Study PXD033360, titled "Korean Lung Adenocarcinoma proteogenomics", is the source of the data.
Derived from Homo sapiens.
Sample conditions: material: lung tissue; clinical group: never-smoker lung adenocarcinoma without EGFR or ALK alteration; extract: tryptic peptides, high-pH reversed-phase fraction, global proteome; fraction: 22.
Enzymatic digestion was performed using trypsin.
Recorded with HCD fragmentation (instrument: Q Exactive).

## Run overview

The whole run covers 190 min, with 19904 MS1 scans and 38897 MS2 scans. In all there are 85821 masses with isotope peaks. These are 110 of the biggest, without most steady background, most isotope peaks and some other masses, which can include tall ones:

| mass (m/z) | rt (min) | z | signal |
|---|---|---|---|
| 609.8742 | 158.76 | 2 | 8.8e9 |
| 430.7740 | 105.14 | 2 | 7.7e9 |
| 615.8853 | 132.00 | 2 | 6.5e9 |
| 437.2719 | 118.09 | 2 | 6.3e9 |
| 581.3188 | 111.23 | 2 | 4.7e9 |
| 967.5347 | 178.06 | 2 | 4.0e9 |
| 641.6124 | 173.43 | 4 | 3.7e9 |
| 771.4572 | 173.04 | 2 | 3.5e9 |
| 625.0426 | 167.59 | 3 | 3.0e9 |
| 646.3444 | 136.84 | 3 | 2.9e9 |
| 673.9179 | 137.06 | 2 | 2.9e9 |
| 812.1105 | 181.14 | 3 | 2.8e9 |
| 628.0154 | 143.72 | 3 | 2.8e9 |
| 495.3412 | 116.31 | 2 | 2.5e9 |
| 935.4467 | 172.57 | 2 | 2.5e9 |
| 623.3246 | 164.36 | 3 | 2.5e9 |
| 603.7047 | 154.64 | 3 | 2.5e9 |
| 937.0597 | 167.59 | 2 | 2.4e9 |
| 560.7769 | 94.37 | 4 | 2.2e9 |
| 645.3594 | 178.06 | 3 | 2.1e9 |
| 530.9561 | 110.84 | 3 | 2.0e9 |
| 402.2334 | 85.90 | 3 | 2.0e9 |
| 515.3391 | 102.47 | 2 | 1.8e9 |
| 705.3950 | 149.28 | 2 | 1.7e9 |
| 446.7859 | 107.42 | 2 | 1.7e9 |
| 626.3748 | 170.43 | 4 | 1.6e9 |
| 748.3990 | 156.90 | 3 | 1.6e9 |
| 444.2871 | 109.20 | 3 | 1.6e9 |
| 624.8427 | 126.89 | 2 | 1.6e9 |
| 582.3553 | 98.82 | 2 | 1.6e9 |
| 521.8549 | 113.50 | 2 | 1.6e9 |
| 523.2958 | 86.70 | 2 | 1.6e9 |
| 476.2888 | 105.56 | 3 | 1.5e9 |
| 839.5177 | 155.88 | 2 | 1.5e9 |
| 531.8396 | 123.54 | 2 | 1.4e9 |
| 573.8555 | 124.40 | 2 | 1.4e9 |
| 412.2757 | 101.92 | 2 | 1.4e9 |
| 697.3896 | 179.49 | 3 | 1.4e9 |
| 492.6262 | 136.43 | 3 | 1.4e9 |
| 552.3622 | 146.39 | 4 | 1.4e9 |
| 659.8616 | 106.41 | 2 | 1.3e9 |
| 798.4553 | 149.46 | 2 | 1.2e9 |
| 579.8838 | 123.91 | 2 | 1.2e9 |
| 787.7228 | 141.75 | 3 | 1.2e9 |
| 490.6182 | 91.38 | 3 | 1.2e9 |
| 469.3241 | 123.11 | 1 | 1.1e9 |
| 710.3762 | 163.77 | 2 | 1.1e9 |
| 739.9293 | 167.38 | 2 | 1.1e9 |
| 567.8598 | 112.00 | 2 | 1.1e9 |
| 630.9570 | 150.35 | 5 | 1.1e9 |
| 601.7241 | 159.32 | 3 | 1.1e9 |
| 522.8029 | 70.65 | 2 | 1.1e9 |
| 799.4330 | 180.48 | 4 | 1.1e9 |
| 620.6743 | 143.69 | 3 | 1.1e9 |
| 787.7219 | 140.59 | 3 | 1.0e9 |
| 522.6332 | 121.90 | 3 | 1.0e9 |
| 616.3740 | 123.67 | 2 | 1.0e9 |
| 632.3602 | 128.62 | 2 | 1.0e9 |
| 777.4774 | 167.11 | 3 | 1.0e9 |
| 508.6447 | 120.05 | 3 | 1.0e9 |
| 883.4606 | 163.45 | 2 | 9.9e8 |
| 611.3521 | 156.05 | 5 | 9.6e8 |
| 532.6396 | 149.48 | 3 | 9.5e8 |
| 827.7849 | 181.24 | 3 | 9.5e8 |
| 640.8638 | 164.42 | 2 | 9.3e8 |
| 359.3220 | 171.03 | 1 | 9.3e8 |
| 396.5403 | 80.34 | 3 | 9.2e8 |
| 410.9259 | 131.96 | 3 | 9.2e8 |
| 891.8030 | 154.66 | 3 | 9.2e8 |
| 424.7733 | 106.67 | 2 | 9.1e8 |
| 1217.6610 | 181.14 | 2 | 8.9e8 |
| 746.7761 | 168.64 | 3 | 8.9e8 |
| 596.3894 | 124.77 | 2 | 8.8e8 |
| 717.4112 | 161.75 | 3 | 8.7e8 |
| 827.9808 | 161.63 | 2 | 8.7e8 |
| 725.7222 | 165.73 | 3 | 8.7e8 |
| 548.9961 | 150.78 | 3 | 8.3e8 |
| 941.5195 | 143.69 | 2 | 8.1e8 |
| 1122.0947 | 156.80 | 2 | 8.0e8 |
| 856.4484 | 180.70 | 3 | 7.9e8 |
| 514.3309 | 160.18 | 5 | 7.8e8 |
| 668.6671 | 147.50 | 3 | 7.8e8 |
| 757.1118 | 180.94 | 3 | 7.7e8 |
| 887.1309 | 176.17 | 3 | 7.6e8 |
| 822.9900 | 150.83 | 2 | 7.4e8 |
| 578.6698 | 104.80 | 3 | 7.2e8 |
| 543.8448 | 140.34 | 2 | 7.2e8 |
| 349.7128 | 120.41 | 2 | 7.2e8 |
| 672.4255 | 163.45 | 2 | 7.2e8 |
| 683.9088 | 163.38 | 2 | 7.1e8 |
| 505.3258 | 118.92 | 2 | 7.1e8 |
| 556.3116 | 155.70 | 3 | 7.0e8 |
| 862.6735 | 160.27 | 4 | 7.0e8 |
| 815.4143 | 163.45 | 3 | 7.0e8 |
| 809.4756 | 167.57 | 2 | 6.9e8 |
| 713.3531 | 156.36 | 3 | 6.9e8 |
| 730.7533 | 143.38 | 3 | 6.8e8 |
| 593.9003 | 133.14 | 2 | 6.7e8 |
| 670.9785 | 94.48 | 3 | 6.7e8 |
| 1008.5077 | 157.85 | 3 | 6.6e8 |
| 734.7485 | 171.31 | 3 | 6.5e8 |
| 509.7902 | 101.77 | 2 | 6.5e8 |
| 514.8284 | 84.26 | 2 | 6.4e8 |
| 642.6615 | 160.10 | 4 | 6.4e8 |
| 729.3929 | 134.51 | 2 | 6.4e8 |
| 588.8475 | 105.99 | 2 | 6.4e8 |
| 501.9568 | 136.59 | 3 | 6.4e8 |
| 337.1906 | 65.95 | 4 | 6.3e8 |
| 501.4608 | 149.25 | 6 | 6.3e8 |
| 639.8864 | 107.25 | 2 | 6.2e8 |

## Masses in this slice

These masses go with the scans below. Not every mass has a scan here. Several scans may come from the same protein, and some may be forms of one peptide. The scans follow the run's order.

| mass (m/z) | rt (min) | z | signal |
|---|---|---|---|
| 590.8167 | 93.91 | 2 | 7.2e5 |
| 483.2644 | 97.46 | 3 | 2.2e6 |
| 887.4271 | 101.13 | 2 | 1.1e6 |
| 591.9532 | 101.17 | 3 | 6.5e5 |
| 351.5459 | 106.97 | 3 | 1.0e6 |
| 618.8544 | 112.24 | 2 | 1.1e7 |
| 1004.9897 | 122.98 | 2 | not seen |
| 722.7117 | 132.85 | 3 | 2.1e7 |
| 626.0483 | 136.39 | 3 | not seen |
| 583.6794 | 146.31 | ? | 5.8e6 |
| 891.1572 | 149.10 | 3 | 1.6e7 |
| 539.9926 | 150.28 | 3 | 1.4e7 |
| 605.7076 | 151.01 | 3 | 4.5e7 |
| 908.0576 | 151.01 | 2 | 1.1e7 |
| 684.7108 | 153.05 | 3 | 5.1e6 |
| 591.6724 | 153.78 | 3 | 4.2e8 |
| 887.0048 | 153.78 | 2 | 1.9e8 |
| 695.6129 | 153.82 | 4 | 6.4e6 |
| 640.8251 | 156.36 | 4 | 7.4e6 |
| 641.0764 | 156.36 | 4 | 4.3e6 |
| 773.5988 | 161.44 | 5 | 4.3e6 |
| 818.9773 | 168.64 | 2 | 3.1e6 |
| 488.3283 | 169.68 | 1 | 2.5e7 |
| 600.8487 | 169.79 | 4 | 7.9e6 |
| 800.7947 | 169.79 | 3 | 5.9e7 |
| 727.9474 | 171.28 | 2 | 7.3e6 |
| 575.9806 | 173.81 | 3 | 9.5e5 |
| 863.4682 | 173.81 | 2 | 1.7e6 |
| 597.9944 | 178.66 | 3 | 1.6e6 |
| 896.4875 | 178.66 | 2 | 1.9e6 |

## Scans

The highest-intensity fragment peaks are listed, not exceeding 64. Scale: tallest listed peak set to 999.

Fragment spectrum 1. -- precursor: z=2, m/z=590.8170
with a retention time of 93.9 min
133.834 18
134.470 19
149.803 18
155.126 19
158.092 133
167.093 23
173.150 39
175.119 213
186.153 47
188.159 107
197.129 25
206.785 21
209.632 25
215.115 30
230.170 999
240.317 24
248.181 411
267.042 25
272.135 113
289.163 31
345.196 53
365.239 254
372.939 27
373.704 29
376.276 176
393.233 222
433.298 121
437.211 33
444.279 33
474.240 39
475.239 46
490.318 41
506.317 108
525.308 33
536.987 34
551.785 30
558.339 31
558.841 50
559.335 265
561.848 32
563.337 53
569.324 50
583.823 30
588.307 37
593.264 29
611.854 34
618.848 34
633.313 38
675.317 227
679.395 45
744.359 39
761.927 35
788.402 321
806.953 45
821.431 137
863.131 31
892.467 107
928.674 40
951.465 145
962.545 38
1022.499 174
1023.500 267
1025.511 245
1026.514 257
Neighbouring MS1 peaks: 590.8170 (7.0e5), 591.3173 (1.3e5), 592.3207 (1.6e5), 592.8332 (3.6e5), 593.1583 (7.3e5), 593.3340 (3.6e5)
Likeliest peptide: (+229.16)-YLGGSGGAGGR
Chance of being right: 99%
Protein: Sterile alpha motif domain-containing protein 1 (SAMD1, Q6SPF0)
Matched peaks: y1 = 175.119, y3 = 289.163, y6 = 474.240, y9 = 675.317, y10 = 788.402, b1 = 393.233, b2 = 506.317, b3 = 563.337, b7 = 821.431, b8 = 892.467, y1-NH3 = 158.092, y2-NH3 = 215.115, y3-NH3 = 272.135, a1 = 365.239, intact tag = 230.170

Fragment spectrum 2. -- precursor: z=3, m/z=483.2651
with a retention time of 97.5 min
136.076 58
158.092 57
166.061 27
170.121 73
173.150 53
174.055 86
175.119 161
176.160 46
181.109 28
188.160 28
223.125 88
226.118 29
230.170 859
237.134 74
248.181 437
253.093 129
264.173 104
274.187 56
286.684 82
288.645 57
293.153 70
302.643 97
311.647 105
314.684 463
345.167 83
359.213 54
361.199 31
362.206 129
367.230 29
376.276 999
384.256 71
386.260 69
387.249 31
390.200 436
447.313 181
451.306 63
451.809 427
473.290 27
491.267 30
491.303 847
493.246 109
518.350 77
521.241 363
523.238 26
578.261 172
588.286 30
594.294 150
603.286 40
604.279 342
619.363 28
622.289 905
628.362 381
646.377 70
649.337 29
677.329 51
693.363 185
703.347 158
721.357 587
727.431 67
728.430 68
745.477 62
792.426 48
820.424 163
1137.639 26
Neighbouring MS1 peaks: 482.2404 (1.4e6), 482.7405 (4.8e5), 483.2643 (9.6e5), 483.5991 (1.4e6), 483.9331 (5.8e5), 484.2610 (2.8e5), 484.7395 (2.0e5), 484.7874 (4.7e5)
Likeliest peptide: (+229.16)-C(+57.02)MTVVHDK(+229.16)
Chance of being right: 99%
Protein: C-Jun-amino-terminal kinase-interacting protein 4 (SPAG9, O60271)
Matched peaks: y1 = 376.276, y2 = 491.303, y3 = 628.362, y3^2 = 314.684, y4 = 727.431, b1 = 390.200, b2 = 521.241, b3 = 622.289, b4 = 721.357, b5 = 820.424, y2-H2O = 473.290, b3-H2O = 604.279, b4-H2O = 703.347, a1 = 362.206, a2 = 493.246, a3 = 594.294, a4 = 693.363, a5 = 792.426, int VH = 237.134, int HD = 253.093, intact tag = 230.170

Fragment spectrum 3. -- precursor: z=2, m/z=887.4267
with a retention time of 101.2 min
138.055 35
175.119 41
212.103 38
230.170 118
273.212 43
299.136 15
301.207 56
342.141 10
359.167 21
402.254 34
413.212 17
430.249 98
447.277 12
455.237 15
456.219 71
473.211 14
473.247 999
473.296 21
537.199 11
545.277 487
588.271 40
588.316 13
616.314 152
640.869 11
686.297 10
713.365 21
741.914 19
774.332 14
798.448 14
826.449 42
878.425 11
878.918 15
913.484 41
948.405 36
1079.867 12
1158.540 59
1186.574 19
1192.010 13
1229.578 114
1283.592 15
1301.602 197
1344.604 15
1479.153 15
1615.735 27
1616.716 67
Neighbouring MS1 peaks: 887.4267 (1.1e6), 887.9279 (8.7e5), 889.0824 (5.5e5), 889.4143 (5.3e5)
Likeliest peptide: (+229.16)-AEDAPLSSGEDPNSR
Chance of being right: 99%
Protein: Specifically androgen-regulated gene protein (SARG, Q9BW04)
Matched peaks: y1 = 175.119, y4 = 473.247, y5 = 588.271, y7 = 774.332, y9 = 948.405, y11 = 1158.540, y12 = 1229.578, y13 = 1344.604, b1 = 301.207, b2 = 430.249, b3 = 545.277, b4 = 616.314, b5 = 713.365, b6 = 826.449, b7 = 913.484, b10 = 1186.574, b11 = 1301.602, y3-NH3 = 359.167, y4-H2O = 455.237, y4-NH3 = 456.219, b11-H2O = 1283.592, a1 = 273.212, a2 = 402.254, a4 = 588.316, parent-H2O^2 = 878.425, parent-NH3^2 = 878.918, int PN = 212.103, int PNS = 299.136, intact tag = 230.170

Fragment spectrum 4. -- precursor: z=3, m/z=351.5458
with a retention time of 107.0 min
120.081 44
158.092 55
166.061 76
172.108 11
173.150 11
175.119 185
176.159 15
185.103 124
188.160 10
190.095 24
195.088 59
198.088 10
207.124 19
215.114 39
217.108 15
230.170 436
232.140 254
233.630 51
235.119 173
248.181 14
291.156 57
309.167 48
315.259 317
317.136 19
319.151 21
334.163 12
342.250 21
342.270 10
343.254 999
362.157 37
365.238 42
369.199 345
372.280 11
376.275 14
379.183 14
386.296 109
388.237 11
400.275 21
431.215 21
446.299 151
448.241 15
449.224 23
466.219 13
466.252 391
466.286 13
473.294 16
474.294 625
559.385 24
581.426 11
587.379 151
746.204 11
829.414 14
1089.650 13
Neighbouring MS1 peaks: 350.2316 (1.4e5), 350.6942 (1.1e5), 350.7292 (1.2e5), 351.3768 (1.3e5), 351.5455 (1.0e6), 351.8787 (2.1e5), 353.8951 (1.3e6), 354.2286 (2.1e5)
Likeliest peptide: (+229.16)-LMLPHGR
Chance of being right: 99%
Protein: Telomerase protein component 1 (TEP1, Q99973)
Matched peaks: y1 = 175.119, y2 = 232.140, y3 = 369.199, y3^2 = 185.103, y4 = 466.252, y4^2 = 233.630, b1 = 343.254, b2 = 474.294, b3 = 587.379, y1-NH3 = 158.092, y2-NH3 = 215.114, y4-H2O = 448.241, y4-NH3 = 449.224, a1 = 315.259, a2 = 446.299, a3 = 559.385, int HG = 195.088, int PH-CO = 207.124, int PH = 235.119, intact tag = 230.170

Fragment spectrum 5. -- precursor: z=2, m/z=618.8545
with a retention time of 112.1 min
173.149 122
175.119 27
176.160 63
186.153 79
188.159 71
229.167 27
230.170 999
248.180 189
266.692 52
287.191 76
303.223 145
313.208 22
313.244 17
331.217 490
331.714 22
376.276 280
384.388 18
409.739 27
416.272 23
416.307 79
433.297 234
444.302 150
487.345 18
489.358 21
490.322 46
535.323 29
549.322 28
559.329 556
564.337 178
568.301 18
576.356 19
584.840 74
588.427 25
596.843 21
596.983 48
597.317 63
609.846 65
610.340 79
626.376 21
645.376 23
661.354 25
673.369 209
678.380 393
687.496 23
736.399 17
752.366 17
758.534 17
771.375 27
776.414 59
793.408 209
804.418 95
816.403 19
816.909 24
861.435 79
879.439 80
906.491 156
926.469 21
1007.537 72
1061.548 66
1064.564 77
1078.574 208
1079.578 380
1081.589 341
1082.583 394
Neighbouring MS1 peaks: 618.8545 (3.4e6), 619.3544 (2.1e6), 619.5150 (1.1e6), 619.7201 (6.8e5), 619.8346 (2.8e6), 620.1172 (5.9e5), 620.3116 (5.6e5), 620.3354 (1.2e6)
Likeliest peptide: (+229.16)-TIDNMGK(+229.16)
Chance of being right: 99%
Protein: Amine oxidase [flavin-containing] A (MAOA, P21397)
Matched peaks: y1 = 376.276, y2 = 433.297, y3 = 564.337, y4 = 678.380, y5 = 793.408, y6 = 906.491, b1 = 331.217, b2 = 444.302, b3 = 559.329, b4 = 673.369, b5 = 804.418, b6 = 861.435, y2-NH3 = 416.272, y4-NH3 = 661.354, a1 = 303.223, a2 = 416.307, a4 = 645.376, a5 = 776.414, parent-H2O^2 = 609.846, parent-NH3^2 = 610.340, intact tag = 230.170

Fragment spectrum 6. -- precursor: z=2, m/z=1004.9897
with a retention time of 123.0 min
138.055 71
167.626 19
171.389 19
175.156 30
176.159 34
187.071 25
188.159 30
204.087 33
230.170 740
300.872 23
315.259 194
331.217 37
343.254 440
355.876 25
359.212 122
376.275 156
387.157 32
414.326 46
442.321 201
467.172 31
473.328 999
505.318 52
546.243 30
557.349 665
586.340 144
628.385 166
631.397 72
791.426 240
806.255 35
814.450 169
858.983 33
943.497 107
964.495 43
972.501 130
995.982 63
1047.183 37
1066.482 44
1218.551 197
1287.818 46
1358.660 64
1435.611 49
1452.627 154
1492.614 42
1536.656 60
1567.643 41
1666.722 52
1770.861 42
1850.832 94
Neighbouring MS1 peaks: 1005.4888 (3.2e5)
Likeliest peptide: (+229.16)-LVDAGEEC(+57.02)DC(+57.02)GTPK(+229.16)
Chance of being right: 99%
Protein: Disintegrin and metalloproteinase domain-containing protein 9 (ADAM9, Q13443)
Matched peaks: y1 = 376.275, y2 = 473.328, y4 = 631.397, y5 = 791.426, y7 = 1066.482, y11 = 1452.627, y12 = 1567.643, y13 = 1666.722, b1 = 343.254, b2 = 442.321, b3 = 557.349, b4 = 628.385, b6 = 814.450, b7 = 943.497, b9 = 1218.551, b11 = 1435.611, b12 = 1536.656, a1 = 315.259, a2 = 414.326, parent-H2O^2 = 995.982, int DA = 187.071, intact tag = 230.170

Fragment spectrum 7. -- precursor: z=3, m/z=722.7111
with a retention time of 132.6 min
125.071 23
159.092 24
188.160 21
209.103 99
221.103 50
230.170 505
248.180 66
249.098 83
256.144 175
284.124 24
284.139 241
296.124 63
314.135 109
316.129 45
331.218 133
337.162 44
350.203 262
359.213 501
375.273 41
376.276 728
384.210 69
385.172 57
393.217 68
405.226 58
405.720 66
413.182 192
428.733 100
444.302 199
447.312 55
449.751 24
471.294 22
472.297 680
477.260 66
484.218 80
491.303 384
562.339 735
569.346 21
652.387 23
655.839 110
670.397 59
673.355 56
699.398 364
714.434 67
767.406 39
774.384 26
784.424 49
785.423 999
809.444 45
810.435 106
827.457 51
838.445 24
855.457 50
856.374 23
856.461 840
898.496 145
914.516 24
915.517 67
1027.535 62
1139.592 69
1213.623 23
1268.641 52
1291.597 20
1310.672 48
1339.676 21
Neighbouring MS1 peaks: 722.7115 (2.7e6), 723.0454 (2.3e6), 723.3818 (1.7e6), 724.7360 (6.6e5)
Likeliest peptide: (+229.16)-EIPTDAPWEAQHADK(+229.16)
Chance of being right: 99%
Protein: Amine oxidase [flavin-containing] A (MAOA, P21397)
Matched peaks: y1 = 376.276, y2 = 491.303, y3 = 562.339, y4 = 699.398, y4^2 = 350.203, y5 = 827.457, y6 = 898.496, y6^2 = 449.751, y7 = 1027.535, y8 = 1213.623, y9 = 1310.672, y9^2 = 655.839, b1 = 359.213, b2 = 472.297, b3 = 569.346, b4 = 670.397, b5 = 785.423, b6 = 856.461, b8 = 1139.592, b9 = 1268.641, b10 = 1339.676, y5-H2O = 809.444, y5-NH3 = 810.435, y5-H2O^2 = 405.226, y5-NH3^2 = 405.720, b4-H2O = 652.387, b5-H2O = 767.406, b6-H2O = 838.445, a1 = 331.218, a2 = 444.302, int HA = 209.103, int PW-CO = 256.144, int DAP = 284.124, int PW = 284.139, int PTD-H2O = 296.124, int PTD = 314.135, int WE = 316.129, int AQH = 337.162, int PTDA = 385.172, int PWE = 413.182, int APWE = 484.218, imm(W) = 159.092, intact tag = 230.170

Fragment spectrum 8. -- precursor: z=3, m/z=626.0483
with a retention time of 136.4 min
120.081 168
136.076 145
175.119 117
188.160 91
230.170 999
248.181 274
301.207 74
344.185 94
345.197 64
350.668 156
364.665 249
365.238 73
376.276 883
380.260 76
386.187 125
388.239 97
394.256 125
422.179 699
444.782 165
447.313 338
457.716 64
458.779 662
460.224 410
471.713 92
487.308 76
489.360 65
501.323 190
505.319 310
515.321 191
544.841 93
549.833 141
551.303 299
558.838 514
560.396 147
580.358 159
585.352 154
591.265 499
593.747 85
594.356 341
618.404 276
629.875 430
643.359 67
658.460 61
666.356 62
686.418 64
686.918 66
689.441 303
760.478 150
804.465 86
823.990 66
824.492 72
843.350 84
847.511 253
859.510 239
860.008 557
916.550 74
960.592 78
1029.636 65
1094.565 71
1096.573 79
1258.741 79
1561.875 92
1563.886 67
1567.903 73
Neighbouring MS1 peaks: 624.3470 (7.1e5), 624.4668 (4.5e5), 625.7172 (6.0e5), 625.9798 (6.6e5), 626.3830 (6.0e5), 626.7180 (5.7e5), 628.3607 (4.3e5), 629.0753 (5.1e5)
Likeliest peptide: (+229.16)-AK(+229.16)EELSAALEK(+229.16)
Chance of being right: 99%
Protein: TATA element modulatory factor (TMF1, P82094)
Matched peaks: y1 = 376.276, y2 = 505.319, y3 = 618.404, y4 = 689.441, y5 = 760.478, y6 = 847.511, y7 = 960.592, b1 = 301.207, b2 = 658.460, b3^2 = 394.256, b4 = 916.550, b4^2 = 458.779, b5 = 1029.636, b5^2 = 515.321, b6^2 = 558.838, b7^2 = 594.356, b8 = 1258.741, b8^2 = 629.875, b9^2 = 686.418, y2-H2O = 487.308, b6-H2O^2 = 549.833, b7-H2O^2 = 585.352, intact tag = 230.170, b9^2+i = 686.918

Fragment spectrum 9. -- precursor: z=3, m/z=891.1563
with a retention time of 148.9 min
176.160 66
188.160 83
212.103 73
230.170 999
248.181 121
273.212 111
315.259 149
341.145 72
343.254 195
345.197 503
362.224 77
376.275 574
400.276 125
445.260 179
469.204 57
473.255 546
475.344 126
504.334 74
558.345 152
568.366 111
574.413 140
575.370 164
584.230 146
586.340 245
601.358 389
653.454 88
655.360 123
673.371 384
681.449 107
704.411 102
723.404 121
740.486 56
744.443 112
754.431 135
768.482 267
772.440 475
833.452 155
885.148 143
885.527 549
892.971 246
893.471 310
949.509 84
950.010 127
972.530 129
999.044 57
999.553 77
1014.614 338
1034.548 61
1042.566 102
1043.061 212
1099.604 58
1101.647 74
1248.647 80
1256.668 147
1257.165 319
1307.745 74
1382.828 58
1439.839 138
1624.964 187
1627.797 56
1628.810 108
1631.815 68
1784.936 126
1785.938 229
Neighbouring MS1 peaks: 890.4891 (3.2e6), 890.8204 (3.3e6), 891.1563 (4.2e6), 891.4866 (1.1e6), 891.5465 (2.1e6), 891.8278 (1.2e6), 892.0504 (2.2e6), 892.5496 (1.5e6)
Likeliest peptide: (+229.16)-DQISVLPNEQDLVREEAQK(+229.16) picked at isotope +2
Chance of being right: 99%
Protein: C-Jun-amino-terminal kinase-interacting protein 4 (SPAG9, O60271)
Matched peaks: y1 = 376.275, y2 = 504.334, y3 = 575.370, y4 = 704.411, y5 = 833.452, y8^2 = 601.358, y13 = 1784.936, y13^2 = 892.971, y14^2 = 949.509, y15^2 = 999.044, y16^2 = 1042.566, b1 = 345.197, b2 = 473.255, b3 = 586.340, b4 = 673.371, b5 = 772.440, b6 = 885.527, y6-NH3 = 972.530, b4-H2O = 655.360, b5-H2O = 754.431, a2 = 445.260, a3 = 558.345, a5 = 744.443, int PN = 212.103, int PNE = 341.145, int PNEQ = 469.204, int PNEQD = 584.230, intact tag = 230.170, y13^2+i = 893.471, y14^2+i = 950.010, y15^2+i = 999.553, y16^2+i = 1043.061, y13+i = 1785.938

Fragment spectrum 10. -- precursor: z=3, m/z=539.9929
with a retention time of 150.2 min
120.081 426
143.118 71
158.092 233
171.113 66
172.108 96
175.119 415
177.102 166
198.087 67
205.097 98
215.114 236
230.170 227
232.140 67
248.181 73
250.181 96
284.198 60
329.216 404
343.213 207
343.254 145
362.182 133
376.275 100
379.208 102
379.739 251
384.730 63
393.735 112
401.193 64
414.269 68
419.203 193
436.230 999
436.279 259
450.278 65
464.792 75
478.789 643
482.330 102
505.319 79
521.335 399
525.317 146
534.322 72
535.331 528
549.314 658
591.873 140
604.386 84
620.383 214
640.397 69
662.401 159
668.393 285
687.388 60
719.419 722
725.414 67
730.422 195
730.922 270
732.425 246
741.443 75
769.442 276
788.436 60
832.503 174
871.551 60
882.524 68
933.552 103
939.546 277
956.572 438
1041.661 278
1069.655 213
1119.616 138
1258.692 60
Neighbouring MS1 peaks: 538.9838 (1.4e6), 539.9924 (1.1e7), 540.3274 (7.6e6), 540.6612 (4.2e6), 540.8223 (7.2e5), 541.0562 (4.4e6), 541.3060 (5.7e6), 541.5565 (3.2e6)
Likeliest peptide: (+229.16)-IRGETLGLIGFGR
Chance of being right: 99%
Protein: C-terminal-binding protein 2 (CTBP2, P56545)
Matched peaks: y1 = 175.119, y2 = 232.140, y3 = 379.208, y4 = 436.230, y5 = 549.314, y6 = 662.401, y7 = 719.419, y8 = 832.503, y9 = 933.552, y11 = 1119.616, b1 = 343.254, b2^2 = 250.181, b4^2 = 343.213, b5^2 = 393.735, b6^2 = 450.278, b7 = 956.572, b7^2 = 478.789, b8 = 1069.655, b8^2 = 535.331, b9^2 = 591.873, b10^2 = 620.383, y1-NH3 = 158.092, y2-NH3 = 215.114, y3-NH3 = 362.182, y4-NH3 = 419.203, y12-NH3 = 1258.692, b2-NH3 = 482.330, b4-NH3 = 668.393, b5-NH3 = 769.442, b5-H2O^2 = 384.730, b6-NH3 = 882.524, b7-NH3 = 939.546, a8 = 1041.661, parent-NH3^3 = 534.322, int LG-CO = 143.118, int LG = 171.113, int GF-CO = 177.102, int GF = 205.097, int LGL = 284.198, imm(F) = 120.081, intact tag = 230.170

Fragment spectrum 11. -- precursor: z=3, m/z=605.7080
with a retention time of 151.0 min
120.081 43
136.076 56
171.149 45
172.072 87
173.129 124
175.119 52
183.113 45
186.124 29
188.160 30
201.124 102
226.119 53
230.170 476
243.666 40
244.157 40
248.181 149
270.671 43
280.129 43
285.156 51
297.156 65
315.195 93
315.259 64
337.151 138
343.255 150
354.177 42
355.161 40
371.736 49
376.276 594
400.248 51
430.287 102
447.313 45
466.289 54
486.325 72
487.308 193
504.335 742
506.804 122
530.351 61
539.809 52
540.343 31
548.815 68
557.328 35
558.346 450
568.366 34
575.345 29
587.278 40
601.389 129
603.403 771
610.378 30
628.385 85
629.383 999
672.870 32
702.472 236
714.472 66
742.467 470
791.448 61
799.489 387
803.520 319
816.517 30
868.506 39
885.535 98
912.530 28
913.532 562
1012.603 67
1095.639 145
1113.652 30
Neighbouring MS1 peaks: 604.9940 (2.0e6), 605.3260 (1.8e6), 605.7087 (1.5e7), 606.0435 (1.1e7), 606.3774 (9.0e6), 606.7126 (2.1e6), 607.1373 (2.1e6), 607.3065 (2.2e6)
Likeliest peptide: (+229.16)-LSQALGNVTVVQK(+229.16)
Chance of being right: 99%
Protein: ATP-dependent (S)-NAD(P)H-hydrate dehydratase (NAXD, Q8IW45)
Matched peaks: y1 = 376.276, y2 = 504.335, y3 = 603.403, y4 = 702.472, y5 = 803.520, b1 = 343.255, b2 = 430.287, b3 = 558.346, b4 = 629.383, b5 = 742.467, b6 = 799.489, b7 = 913.532, b8 = 1012.603, b9 = 1113.652, y2-H2O = 486.325, y2-NH3 = 487.308, y2-NH3^2 = 244.157, b9-H2O = 1095.639, a1 = 315.259, a3 = 530.351, a4 = 601.389, a5 = 714.472, a7 = 885.535, int GN = 172.072, int VT-CO = 173.129, int VT-H2O = 183.113, int VT = 201.124, int LGN = 285.156, intact tag = 230.170

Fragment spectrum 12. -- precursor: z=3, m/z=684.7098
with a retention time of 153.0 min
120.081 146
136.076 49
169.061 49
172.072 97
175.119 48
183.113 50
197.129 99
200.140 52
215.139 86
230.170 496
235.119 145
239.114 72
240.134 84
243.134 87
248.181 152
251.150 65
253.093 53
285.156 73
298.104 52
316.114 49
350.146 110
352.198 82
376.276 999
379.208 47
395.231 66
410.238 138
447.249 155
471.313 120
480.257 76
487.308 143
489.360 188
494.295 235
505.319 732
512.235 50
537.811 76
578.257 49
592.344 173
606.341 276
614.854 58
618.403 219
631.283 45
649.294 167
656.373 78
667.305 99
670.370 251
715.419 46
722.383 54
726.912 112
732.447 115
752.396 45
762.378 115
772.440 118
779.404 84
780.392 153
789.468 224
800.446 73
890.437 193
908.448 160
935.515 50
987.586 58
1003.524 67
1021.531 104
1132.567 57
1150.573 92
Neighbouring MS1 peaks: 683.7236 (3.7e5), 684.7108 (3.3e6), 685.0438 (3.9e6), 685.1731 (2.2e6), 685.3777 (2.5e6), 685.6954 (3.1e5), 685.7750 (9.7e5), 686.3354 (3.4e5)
Likeliest peptide: EGEITHLQLEIGNLEK(+229.16)
Chance of being right: 99%
Protein: TATA element modulatory factor (TMF1, P82094)
Matched peaks: y1 = 376.276, y2 = 505.319, y3 = 618.403, y4 = 732.447, y5 = 789.468, b3 = 316.114, b6 = 667.305, b7 = 780.392, b8 = 908.448, b9 = 1021.531, b10 = 1150.573, y2-H2O = 487.308, y4-NH3 = 715.419, y5-NH3 = 772.440, b2-H2O = 169.061, b3-H2O = 298.104, b5-H2O = 512.235, b6-H2O = 649.294, b7-H2O = 762.378, b8-H2O = 890.437, b9-H2O = 1003.524, b10-H2O = 1132.567, a7 = 752.396, int GN = 172.072, int IT-H2O = 197.129, int IT = 215.139, int TH = 239.114, int EI = 243.134, int HL = 251.150, int IGN = 285.156, int ITH = 352.198, int HLQ = 379.208, int THLQ = 480.257, intact tag = 230.170

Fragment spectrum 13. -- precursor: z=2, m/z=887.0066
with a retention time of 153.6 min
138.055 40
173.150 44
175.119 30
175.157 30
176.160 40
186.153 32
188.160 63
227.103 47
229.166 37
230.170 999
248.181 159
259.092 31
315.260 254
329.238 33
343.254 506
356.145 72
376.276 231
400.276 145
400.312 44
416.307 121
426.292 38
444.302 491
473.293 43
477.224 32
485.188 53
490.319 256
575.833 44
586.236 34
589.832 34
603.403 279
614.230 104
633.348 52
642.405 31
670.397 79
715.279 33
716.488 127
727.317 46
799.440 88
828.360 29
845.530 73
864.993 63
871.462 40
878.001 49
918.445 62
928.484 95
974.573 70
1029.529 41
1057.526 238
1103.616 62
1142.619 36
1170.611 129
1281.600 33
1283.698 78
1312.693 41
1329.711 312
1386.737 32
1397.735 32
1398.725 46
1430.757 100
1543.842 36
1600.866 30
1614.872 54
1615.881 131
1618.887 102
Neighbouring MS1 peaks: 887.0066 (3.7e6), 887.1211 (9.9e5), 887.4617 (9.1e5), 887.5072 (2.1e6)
Likeliest peptide: (+229.16)-LTPEEEEILNK(+229.16)
Chance of being right: 99%
Protein: Small ribosomal subunit protein eS8 (RPS8, P62241)
Matched peaks: y1 = 376.276, y2 = 490.319, y3 = 603.403, y4 = 716.488, y5 = 845.530, y6 = 974.573, y7 = 1103.616, y9 = 1329.711, y10 = 1430.757, b1 = 343.254, b2 = 444.302, b4 = 670.397, b5 = 799.440, b6 = 928.484, b7 = 1057.526, b8 = 1170.611, b9 = 1283.698, b10 = 1397.735, y2-NH3 = 473.293, y9-NH3 = 1312.693, b2-H2O = 426.292, a1 = 315.260, a2 = 416.307, a4 = 642.405, a7 = 1029.529, a8 = 1142.619, parent-H2O^2 = 878.001, int PE = 227.103, int EE = 259.092, int PEE = 356.145, int PEEE = 485.188, int PEEEE = 614.230, int PEEEEI = 727.317, intact tag = 230.170

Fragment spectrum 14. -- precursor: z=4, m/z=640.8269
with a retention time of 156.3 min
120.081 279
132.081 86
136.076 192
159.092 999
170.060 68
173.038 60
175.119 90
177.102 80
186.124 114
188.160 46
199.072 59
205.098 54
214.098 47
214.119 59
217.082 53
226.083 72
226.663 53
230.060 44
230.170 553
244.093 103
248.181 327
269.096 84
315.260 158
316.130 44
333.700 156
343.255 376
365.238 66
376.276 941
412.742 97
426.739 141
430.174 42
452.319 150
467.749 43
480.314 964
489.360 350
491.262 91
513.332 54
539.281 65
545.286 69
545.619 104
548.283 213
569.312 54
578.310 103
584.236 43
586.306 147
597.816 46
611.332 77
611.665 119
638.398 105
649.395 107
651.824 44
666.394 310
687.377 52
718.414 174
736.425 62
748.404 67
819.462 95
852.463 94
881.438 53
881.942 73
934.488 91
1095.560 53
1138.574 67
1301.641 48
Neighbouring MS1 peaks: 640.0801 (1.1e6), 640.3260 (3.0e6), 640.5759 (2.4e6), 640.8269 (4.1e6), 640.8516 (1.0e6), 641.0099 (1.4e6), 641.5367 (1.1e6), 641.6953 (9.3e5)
Likeliest peptide: (+229.16)-IHWWENVYGFDM(+15.99)SC(+57.02)IK(+229.16) picked at isotope +1
Chance of being right: 90%
Protein: Protein arginine N-methyltransferase 1 (PRMT1, Q99873)
Matched peaks: y1 = 376.276, y2 = 489.360, y3 = 649.395, y4 = 736.425, b1 = 343.255, b2 = 480.314, b3 = 666.394, b3^2 = 333.700, b4^2 = 426.739, b5^2 = 491.262, b6 = 1095.560, b6^2 = 548.283, b7^2 = 597.816, y4-H2O = 718.414, y5-CH4SO = 819.462, y6-CH4SO = 934.488, y8-CH4SO = 1138.574, y9-CH4SO = 1301.641, b6-H2O^2 = 539.281, a1 = 315.260, a2 = 452.319, a3 = 638.398, int GF-CO = 177.102, int NV-CO = 186.124, int GF = 205.098, int NV = 214.119, int EN-H2O = 226.083, int EN = 244.093, int WE = 316.130, int WEN = 430.174, imm(F) = 120.081, imm(Y) = 136.076, imm(W) = 159.092, intact tag = 230.170

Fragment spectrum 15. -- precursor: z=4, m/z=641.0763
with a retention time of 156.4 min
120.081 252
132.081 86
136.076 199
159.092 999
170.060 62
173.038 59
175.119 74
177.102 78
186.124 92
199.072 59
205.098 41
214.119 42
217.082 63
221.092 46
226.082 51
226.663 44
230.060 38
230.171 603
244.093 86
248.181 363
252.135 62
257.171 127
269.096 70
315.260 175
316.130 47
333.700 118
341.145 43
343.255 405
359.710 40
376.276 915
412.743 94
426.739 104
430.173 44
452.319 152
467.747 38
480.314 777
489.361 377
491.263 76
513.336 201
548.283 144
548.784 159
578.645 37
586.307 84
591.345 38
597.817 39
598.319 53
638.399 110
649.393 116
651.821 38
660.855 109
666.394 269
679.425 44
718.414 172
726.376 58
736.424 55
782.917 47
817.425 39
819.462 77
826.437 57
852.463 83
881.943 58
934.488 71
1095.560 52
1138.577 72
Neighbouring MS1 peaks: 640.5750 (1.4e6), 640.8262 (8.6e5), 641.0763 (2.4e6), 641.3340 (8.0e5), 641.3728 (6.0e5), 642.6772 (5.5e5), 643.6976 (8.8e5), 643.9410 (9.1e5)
Likeliest peptide: (+229.16)-IHWWENVYGFDM(+15.99)SC(+57.02)IK(+229.16) picked at isotope +2
Chance of being right: 90%
Protein: Protein arginine N-methyltransferase 1 (PRMT1, Q99873)
Matched peaks: y1 = 376.276, y2 = 489.361, y3 = 649.393, y4 = 736.424, b1 = 343.255, b2 = 480.314, b3 = 666.394, b3^2 = 333.700, b4^2 = 426.739, b5^2 = 491.263, b6 = 1095.560, b6^2 = 548.283, b7^2 = 597.817, y4-H2O = 718.414, y4-H2O^2 = 359.710, y5-CH4SO = 819.462, y6-CH4SO = 934.488, y8-CH4SO = 1138.577, a1 = 315.260, a2 = 452.319, a3 = 638.399, int GF-CO = 177.102, int NV-CO = 186.124, int GF = 205.098, int NV = 214.119, int YG = 221.092, int EN-H2O = 226.082, int EN = 244.093, int WE = 316.130, int WEN = 430.173, imm(F) = 120.081, imm(Y) = 136.076, imm(W) = 159.092, intact tag = 230.171, b6^2+i = 548.784, b7^2+i = 598.319

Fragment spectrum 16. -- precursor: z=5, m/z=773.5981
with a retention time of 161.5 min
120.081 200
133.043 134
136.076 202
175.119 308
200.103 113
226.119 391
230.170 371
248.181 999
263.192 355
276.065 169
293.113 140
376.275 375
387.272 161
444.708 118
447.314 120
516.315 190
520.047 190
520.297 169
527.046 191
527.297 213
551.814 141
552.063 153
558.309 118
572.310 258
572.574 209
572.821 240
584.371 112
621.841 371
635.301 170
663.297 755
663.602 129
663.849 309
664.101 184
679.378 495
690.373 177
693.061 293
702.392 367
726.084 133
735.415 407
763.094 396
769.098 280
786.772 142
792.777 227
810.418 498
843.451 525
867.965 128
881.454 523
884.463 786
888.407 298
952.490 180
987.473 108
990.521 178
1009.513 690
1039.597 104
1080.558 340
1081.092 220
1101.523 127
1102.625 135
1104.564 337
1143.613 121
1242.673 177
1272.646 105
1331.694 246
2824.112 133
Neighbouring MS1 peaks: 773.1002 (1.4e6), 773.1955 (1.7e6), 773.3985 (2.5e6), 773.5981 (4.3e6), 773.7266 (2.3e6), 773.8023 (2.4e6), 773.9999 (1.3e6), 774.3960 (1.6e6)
Likeliest peptide: unknown

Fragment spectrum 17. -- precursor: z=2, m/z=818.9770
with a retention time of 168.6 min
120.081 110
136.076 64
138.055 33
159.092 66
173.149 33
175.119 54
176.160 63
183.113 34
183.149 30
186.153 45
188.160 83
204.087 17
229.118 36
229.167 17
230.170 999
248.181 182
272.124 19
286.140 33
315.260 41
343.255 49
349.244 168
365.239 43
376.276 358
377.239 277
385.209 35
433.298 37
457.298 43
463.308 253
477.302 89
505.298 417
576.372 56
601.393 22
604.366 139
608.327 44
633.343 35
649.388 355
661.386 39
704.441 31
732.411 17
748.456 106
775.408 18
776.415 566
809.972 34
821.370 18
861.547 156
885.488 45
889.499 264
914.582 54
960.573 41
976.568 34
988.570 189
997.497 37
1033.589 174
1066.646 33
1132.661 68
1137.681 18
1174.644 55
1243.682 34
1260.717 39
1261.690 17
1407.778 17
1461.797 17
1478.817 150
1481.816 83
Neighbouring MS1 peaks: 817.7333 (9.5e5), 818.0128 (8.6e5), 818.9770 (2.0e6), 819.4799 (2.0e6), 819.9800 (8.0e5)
Likeliest peptide: (+229.16)-FQVGDLVWSK(+229.16)
Chance of being right: 99%
Protein: Histone-lysine N-methyltransferase NSD3 (NSD3, Q9BZ95)
Matched peaks: y1 = 376.276, y2 = 463.308, y3 = 649.388, y4 = 748.456, y5 = 861.547, y6 = 976.568, y7 = 1033.589, y8 = 1132.661, y9 = 1260.717, b1 = 377.239, b2 = 505.298, b3 = 604.366, b4 = 661.386, b5 = 776.415, b6 = 889.499, b7 = 988.570, b8 = 1174.644, b9 = 1261.690, a1 = 349.244, a2 = 477.302, a3 = 576.372, a7 = 960.573, parent-H2O^2 = 809.972, int DL = 229.118, int VGD = 272.124, int GDL = 286.140, int VGDL = 385.209, imm(F) = 120.081, imm(W) = 159.092, intact tag = 230.170

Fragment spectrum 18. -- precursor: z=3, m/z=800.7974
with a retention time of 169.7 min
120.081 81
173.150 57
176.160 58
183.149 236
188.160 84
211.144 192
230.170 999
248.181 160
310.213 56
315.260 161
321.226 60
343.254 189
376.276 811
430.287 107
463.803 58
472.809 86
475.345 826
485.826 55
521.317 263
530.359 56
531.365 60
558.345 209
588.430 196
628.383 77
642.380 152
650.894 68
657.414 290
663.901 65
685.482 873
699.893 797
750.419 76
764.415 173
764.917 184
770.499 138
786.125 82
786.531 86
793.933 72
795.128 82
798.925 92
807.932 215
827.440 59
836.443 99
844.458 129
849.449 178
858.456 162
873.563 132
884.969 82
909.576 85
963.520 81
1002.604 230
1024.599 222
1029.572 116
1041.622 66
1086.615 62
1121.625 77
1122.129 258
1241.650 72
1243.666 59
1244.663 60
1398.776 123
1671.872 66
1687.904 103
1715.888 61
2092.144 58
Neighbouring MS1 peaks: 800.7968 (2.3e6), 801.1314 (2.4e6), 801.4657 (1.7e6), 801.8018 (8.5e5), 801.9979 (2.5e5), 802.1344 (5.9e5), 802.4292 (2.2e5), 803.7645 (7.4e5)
Likeliest peptide: (+229.16)-LSQVLRDLEDESTPIVK(+229.16)
Chance of being right: 99%
Protein: Endoplasmic reticulum transmembrane helix translocase (ATP13A1, Q9HD20)
Matched peaks: y1 = 376.276, y2 = 475.345, y3 = 588.430, y4 = 685.482, y5 = 786.531, y6 = 873.563, y7 = 1002.604, y16^2 = 1029.572, b1 = 343.254, b2 = 430.287, b3 = 558.345, b4 = 657.414, b5 = 770.499, b6^2 = 463.803, b7 = 1041.622, b7^2 = 521.317, b9^2 = 642.380, b10 = 1398.776, b10^2 = 699.893, b11^2 = 764.415, b12^2 = 807.932, b13 = 1715.888, b13^2 = 858.456, b15^2 = 963.520, b6-NH3 = 909.576, b7-NH3 = 1024.599, b12-H2O^2 = 798.925, b13-H2O^2 = 849.449, a1 = 315.260, a13 = 1687.904, parent-NH3^3 = 795.128, int PI-CO = 183.149, int PI = 211.144, int PIV = 310.213, intact tag = 230.170, b11^2+i = 764.917

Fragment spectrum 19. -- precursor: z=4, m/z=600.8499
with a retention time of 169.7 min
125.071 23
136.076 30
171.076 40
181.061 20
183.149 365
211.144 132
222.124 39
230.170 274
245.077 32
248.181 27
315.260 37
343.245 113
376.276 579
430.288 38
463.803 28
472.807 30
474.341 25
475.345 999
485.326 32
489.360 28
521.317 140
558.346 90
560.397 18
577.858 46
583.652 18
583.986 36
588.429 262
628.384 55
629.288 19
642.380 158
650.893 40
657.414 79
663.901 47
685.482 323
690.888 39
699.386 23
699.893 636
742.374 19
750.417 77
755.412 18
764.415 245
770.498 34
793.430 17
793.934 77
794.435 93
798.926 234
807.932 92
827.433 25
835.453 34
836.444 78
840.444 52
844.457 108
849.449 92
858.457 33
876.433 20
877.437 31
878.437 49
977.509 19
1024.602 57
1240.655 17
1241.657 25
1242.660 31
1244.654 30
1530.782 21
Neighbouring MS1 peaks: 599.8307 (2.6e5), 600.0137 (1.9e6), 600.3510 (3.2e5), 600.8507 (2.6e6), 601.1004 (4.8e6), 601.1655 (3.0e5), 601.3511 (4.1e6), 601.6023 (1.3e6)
Same neutral mass as scan 18, in a different charge state and at about the same time. Shared peaks include that scan's b10^2, b11^2, b12^2, b13^2, y1, y2, y3 and y4.
Likeliest peptide: (+229.16)-LSQVLRDLEDESTPIVK(+229.16)
Chance of being right: 99%
Protein: Endoplasmic reticulum transmembrane helix translocase (ATP13A1, Q9HD20)
Matched peaks: y1 = 376.276, y2 = 475.345, y3 = 588.429, y4 = 685.482, y4^2 = 343.245, b2 = 430.288, b3 = 558.346, b4 = 657.414, b5 = 770.498, b6^2 = 463.803, b7^2 = 521.317, b8^2 = 577.858, b9^2 = 642.380, b10^2 = 699.893, b11^2 = 764.415, b12^2 = 807.932, b13^2 = 858.457, b7-NH3 = 1024.602, b10-H2O^2 = 690.888, b11-H2O^2 = 755.412, b12-H2O^2 = 798.926, b13-H2O^2 = 849.449, a1 = 315.260, int PI-CO = 183.149, int PI = 211.144, int ED = 245.077, intact tag = 230.170

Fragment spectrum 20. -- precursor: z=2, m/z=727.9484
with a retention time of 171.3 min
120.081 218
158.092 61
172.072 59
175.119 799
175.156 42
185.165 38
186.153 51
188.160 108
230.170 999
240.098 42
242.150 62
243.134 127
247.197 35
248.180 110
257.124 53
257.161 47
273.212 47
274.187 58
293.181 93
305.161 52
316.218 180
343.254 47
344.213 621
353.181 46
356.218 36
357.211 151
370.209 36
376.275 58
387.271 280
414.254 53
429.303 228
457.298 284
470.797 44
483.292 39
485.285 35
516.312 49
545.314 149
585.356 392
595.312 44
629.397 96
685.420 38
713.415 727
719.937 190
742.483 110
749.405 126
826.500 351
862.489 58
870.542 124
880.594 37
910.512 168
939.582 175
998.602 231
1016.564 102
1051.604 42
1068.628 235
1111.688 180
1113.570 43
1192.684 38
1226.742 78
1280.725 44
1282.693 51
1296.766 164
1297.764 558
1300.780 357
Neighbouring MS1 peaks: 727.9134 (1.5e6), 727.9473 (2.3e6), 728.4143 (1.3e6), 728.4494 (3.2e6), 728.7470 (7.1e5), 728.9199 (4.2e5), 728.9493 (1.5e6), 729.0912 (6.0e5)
Likeliest peptide: (+229.16)-NIQQLIELVR
Chance of being right: 99%
Protein: Up-regulator of cell proliferation (URGCP, Q8TCY9)
Matched peaks: y1 = 175.119, y2 = 274.187, y3 = 387.271, y4 = 516.312, y5 = 629.397, y6 = 742.483, y7 = 870.542, y8 = 998.602, y9 = 1111.688, b1 = 344.213, b2 = 457.298, b3 = 585.356, b4 = 713.415, b5 = 826.500, b6 = 939.582, b7 = 1068.628, y1-NH3 = 158.092, y2-NH3 = 257.161, b7-NH3 = 1051.604, a1 = 316.218, a2 = 429.303, a4 = 685.420, int IQ = 242.150, int IE = 243.134, int QQ = 257.124, int LIE = 356.218, int IQQ = 370.209, int IQQL = 483.292, intact tag = 230.170

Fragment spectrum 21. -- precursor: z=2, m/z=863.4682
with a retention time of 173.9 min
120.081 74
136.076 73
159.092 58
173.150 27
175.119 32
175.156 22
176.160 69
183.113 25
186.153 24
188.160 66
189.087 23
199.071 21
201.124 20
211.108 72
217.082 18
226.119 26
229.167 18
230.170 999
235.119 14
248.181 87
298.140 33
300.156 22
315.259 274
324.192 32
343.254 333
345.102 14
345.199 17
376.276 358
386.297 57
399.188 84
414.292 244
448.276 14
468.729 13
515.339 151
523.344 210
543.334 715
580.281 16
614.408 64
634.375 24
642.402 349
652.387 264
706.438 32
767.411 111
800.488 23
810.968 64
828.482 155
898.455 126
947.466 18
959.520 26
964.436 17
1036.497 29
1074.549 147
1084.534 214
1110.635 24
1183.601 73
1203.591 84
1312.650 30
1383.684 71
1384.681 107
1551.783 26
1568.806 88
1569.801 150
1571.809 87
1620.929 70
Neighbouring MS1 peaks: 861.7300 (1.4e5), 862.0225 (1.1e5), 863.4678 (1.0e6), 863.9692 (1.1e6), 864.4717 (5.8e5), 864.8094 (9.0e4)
Likeliest peptide: (+229.16)-LAEVWMDEFK(+229.16)
Chance of being right: 99%
Protein: Polypeptide N-acetylgalactosaminyltransferase 1 (GALNT1, Q10472) (or a close relative)
Matched peaks: y1 = 376.276, y2 = 523.344, y3 = 652.387, y4 = 767.411, y5 = 898.455, y6 = 1084.534, y7 = 1183.601, y8 = 1312.650, y9 = 1383.684, b1 = 343.254, b2 = 414.292, b3 = 543.334, b4 = 642.402, b5 = 828.482, b6 = 959.520, b7 = 1074.549, b8 = 1203.591, y3-H2O = 634.375, a1 = 315.259, a2 = 386.297, a3 = 515.339, a4 = 614.408, a5 = 800.488, int AEV = 300.156, imm(F) = 120.081, imm(W) = 159.092, intact tag = 230.170, y9+i = 1384.681

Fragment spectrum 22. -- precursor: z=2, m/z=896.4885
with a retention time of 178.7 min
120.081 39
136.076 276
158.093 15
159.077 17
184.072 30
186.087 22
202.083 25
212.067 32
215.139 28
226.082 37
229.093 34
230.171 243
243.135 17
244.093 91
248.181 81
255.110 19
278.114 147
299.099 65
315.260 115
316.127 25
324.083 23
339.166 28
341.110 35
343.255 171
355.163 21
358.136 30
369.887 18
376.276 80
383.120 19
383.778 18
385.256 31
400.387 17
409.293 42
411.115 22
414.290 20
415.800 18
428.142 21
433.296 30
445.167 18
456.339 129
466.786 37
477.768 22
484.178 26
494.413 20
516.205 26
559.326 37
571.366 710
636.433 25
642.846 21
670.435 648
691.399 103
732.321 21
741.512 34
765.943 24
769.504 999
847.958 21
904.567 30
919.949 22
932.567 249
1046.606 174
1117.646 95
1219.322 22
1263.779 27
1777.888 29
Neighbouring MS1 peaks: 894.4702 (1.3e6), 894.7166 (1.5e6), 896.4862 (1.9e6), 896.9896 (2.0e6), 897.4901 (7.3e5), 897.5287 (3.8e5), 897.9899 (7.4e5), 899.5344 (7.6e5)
Likeliest peptide: (+229.16)-IIDVVYNASNNELV
Chance of being right: 99%
Protein: Small ribosomal subunit protein eS8 (RPS8, P62241)
Matched peaks: b1 = 343.255, b2 = 456.339, b3 = 571.366, b4 = 670.435, b5 = 769.504, b6 = 932.567, b7 = 1046.606, b8 = 1117.646, a1 = 315.260, a5 = 741.512, a6 = 904.567, int NA-CO = 158.093, int AS = 159.077, int SN-H2O = 184.072, int NA = 186.087, int SN = 202.083, int EL-CO = 215.139, int NE-H2O = 226.082, int NN = 229.093, int EL = 243.135, int NE = 244.093, int YN = 278.114, int SNN = 316.127, int NNE = 358.136, int SNNE = 445.167, imm(Y) = 136.076, intact tag = 230.171

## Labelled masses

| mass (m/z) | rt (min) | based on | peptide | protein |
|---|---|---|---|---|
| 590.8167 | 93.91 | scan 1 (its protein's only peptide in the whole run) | (+229.16)-YLGGSGGAGGR | SAMD1 (rests on one peptide) |
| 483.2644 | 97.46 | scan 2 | (+229.16)-C(+57.02)MTVVHDK(+229.16) | SPAG9 |
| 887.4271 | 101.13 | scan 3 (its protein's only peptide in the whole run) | (+229.16)-AEDAPLSSGEDPNSR | SARG (rests on one peptide) |
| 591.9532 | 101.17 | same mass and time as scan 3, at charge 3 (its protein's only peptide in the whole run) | (+229.16)-AEDAPLSSGEDPNSR | SARG (rests on one peptide) |
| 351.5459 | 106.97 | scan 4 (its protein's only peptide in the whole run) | (+229.16)-LMLPHGR | TEP1 (rests on one peptide) |
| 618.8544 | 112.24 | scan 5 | (+229.16)-TIDNMGK(+229.16) | MAOA |
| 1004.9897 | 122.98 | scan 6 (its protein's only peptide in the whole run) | (+229.16)-LVDAGEEC(+57.02)DC(+57.02)GTPK(+229.16) | ADAM9 (rests on one peptide) |
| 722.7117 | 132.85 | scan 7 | (+229.16)-EIPTDAPWEAQHADK(+229.16) | MAOA |
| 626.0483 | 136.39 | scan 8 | (+229.16)-AK(+229.16)EELSAALEK(+229.16) | TMF1 |
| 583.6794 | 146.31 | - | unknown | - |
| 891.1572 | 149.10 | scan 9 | (+229.16)-DQISVLPNEQDLVREEAQK(+229.16) picked at isotope +2 | SPAG9 |
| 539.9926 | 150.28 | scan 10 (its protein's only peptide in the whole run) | (+229.16)-IRGETLGLIGFGR | CTBP2 (rests on one peptide) |
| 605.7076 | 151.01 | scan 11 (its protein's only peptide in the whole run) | (+229.16)-LSQALGNVTVVQK(+229.16) | NAXD (rests on one peptide) |
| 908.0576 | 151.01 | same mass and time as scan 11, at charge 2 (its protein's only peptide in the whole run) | (+229.16)-LSQALGNVTVVQK(+229.16) | NAXD (rests on one peptide) |
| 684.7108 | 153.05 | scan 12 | EGEITHLQLEIGNLEK(+229.16) | TMF1 |
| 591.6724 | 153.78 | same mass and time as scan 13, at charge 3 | (+229.16)-LTPEEEEILNK(+229.16) | RPS8 |
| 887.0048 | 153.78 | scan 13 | (+229.16)-LTPEEEEILNK(+229.16) | RPS8 |
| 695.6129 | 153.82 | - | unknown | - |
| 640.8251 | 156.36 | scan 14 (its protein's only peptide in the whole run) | (+229.16)-IHWWENVYGFDM(+15.99)SC(+57.02)IK(+229.16) picked at isotope +1 | PRMT1 (rests on one peptide) |
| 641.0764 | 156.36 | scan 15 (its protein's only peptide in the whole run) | (+229.16)-IHWWENVYGFDM(+15.99)SC(+57.02)IK(+229.16) picked at isotope +2 | PRMT1 (rests on one peptide) |
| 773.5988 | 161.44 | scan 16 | unknown | - |
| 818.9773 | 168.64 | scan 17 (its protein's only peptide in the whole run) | (+229.16)-FQVGDLVWSK(+229.16) | NSD3 (rests on one peptide) |
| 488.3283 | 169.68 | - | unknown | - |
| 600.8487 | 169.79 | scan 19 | (+229.16)-LSQVLRDLEDESTPIVK(+229.16) | ATP13A1 |
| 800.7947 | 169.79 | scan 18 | (+229.16)-LSQVLRDLEDESTPIVK(+229.16) | ATP13A1 |
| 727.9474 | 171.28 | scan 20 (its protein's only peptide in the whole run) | (+229.16)-NIQQLIELVR | URGCP (rests on one peptide) |
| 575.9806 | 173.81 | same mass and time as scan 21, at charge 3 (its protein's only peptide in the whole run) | (+229.16)-LAEVWMDEFK(+229.16) | GALNT1 (or a close relative) (rests on one peptide) |
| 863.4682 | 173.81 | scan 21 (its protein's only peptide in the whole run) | (+229.16)-LAEVWMDEFK(+229.16) | GALNT1 (or a close relative) (rests on one peptide) |
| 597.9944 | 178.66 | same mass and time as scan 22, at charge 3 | (+229.16)-IIDVVYNASNNELV | RPS8 |
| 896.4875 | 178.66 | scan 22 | (+229.16)-IIDVVYNASNNELV | RPS8 |

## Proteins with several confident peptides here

- Scans 2 and 9: 2 peptides of C-Jun-amino-terminal kinase-interacting protein 4 (SPAG9, O60271). These scans cover residues 946-964 and 1052-1059 of its 1321 residues.
- Scans 5 and 7: 2 peptides of Amine oxidase [flavin-containing] A (MAOA, P21397). These scans cover residues 130-151 of its 527 residues.
- Scans 8 and 12: 2 peptides of TATA element modulatory factor (TMF1, P82094). These scans cover residues 692-702 and 997-1012 of its 1093 residues.
- Scans 13 and 22: 2 peptides of Small ribosomal subunit protein eS8 (RPS8, P62241). These scans cover residues 78-91 and 129-139 of its 208 residues.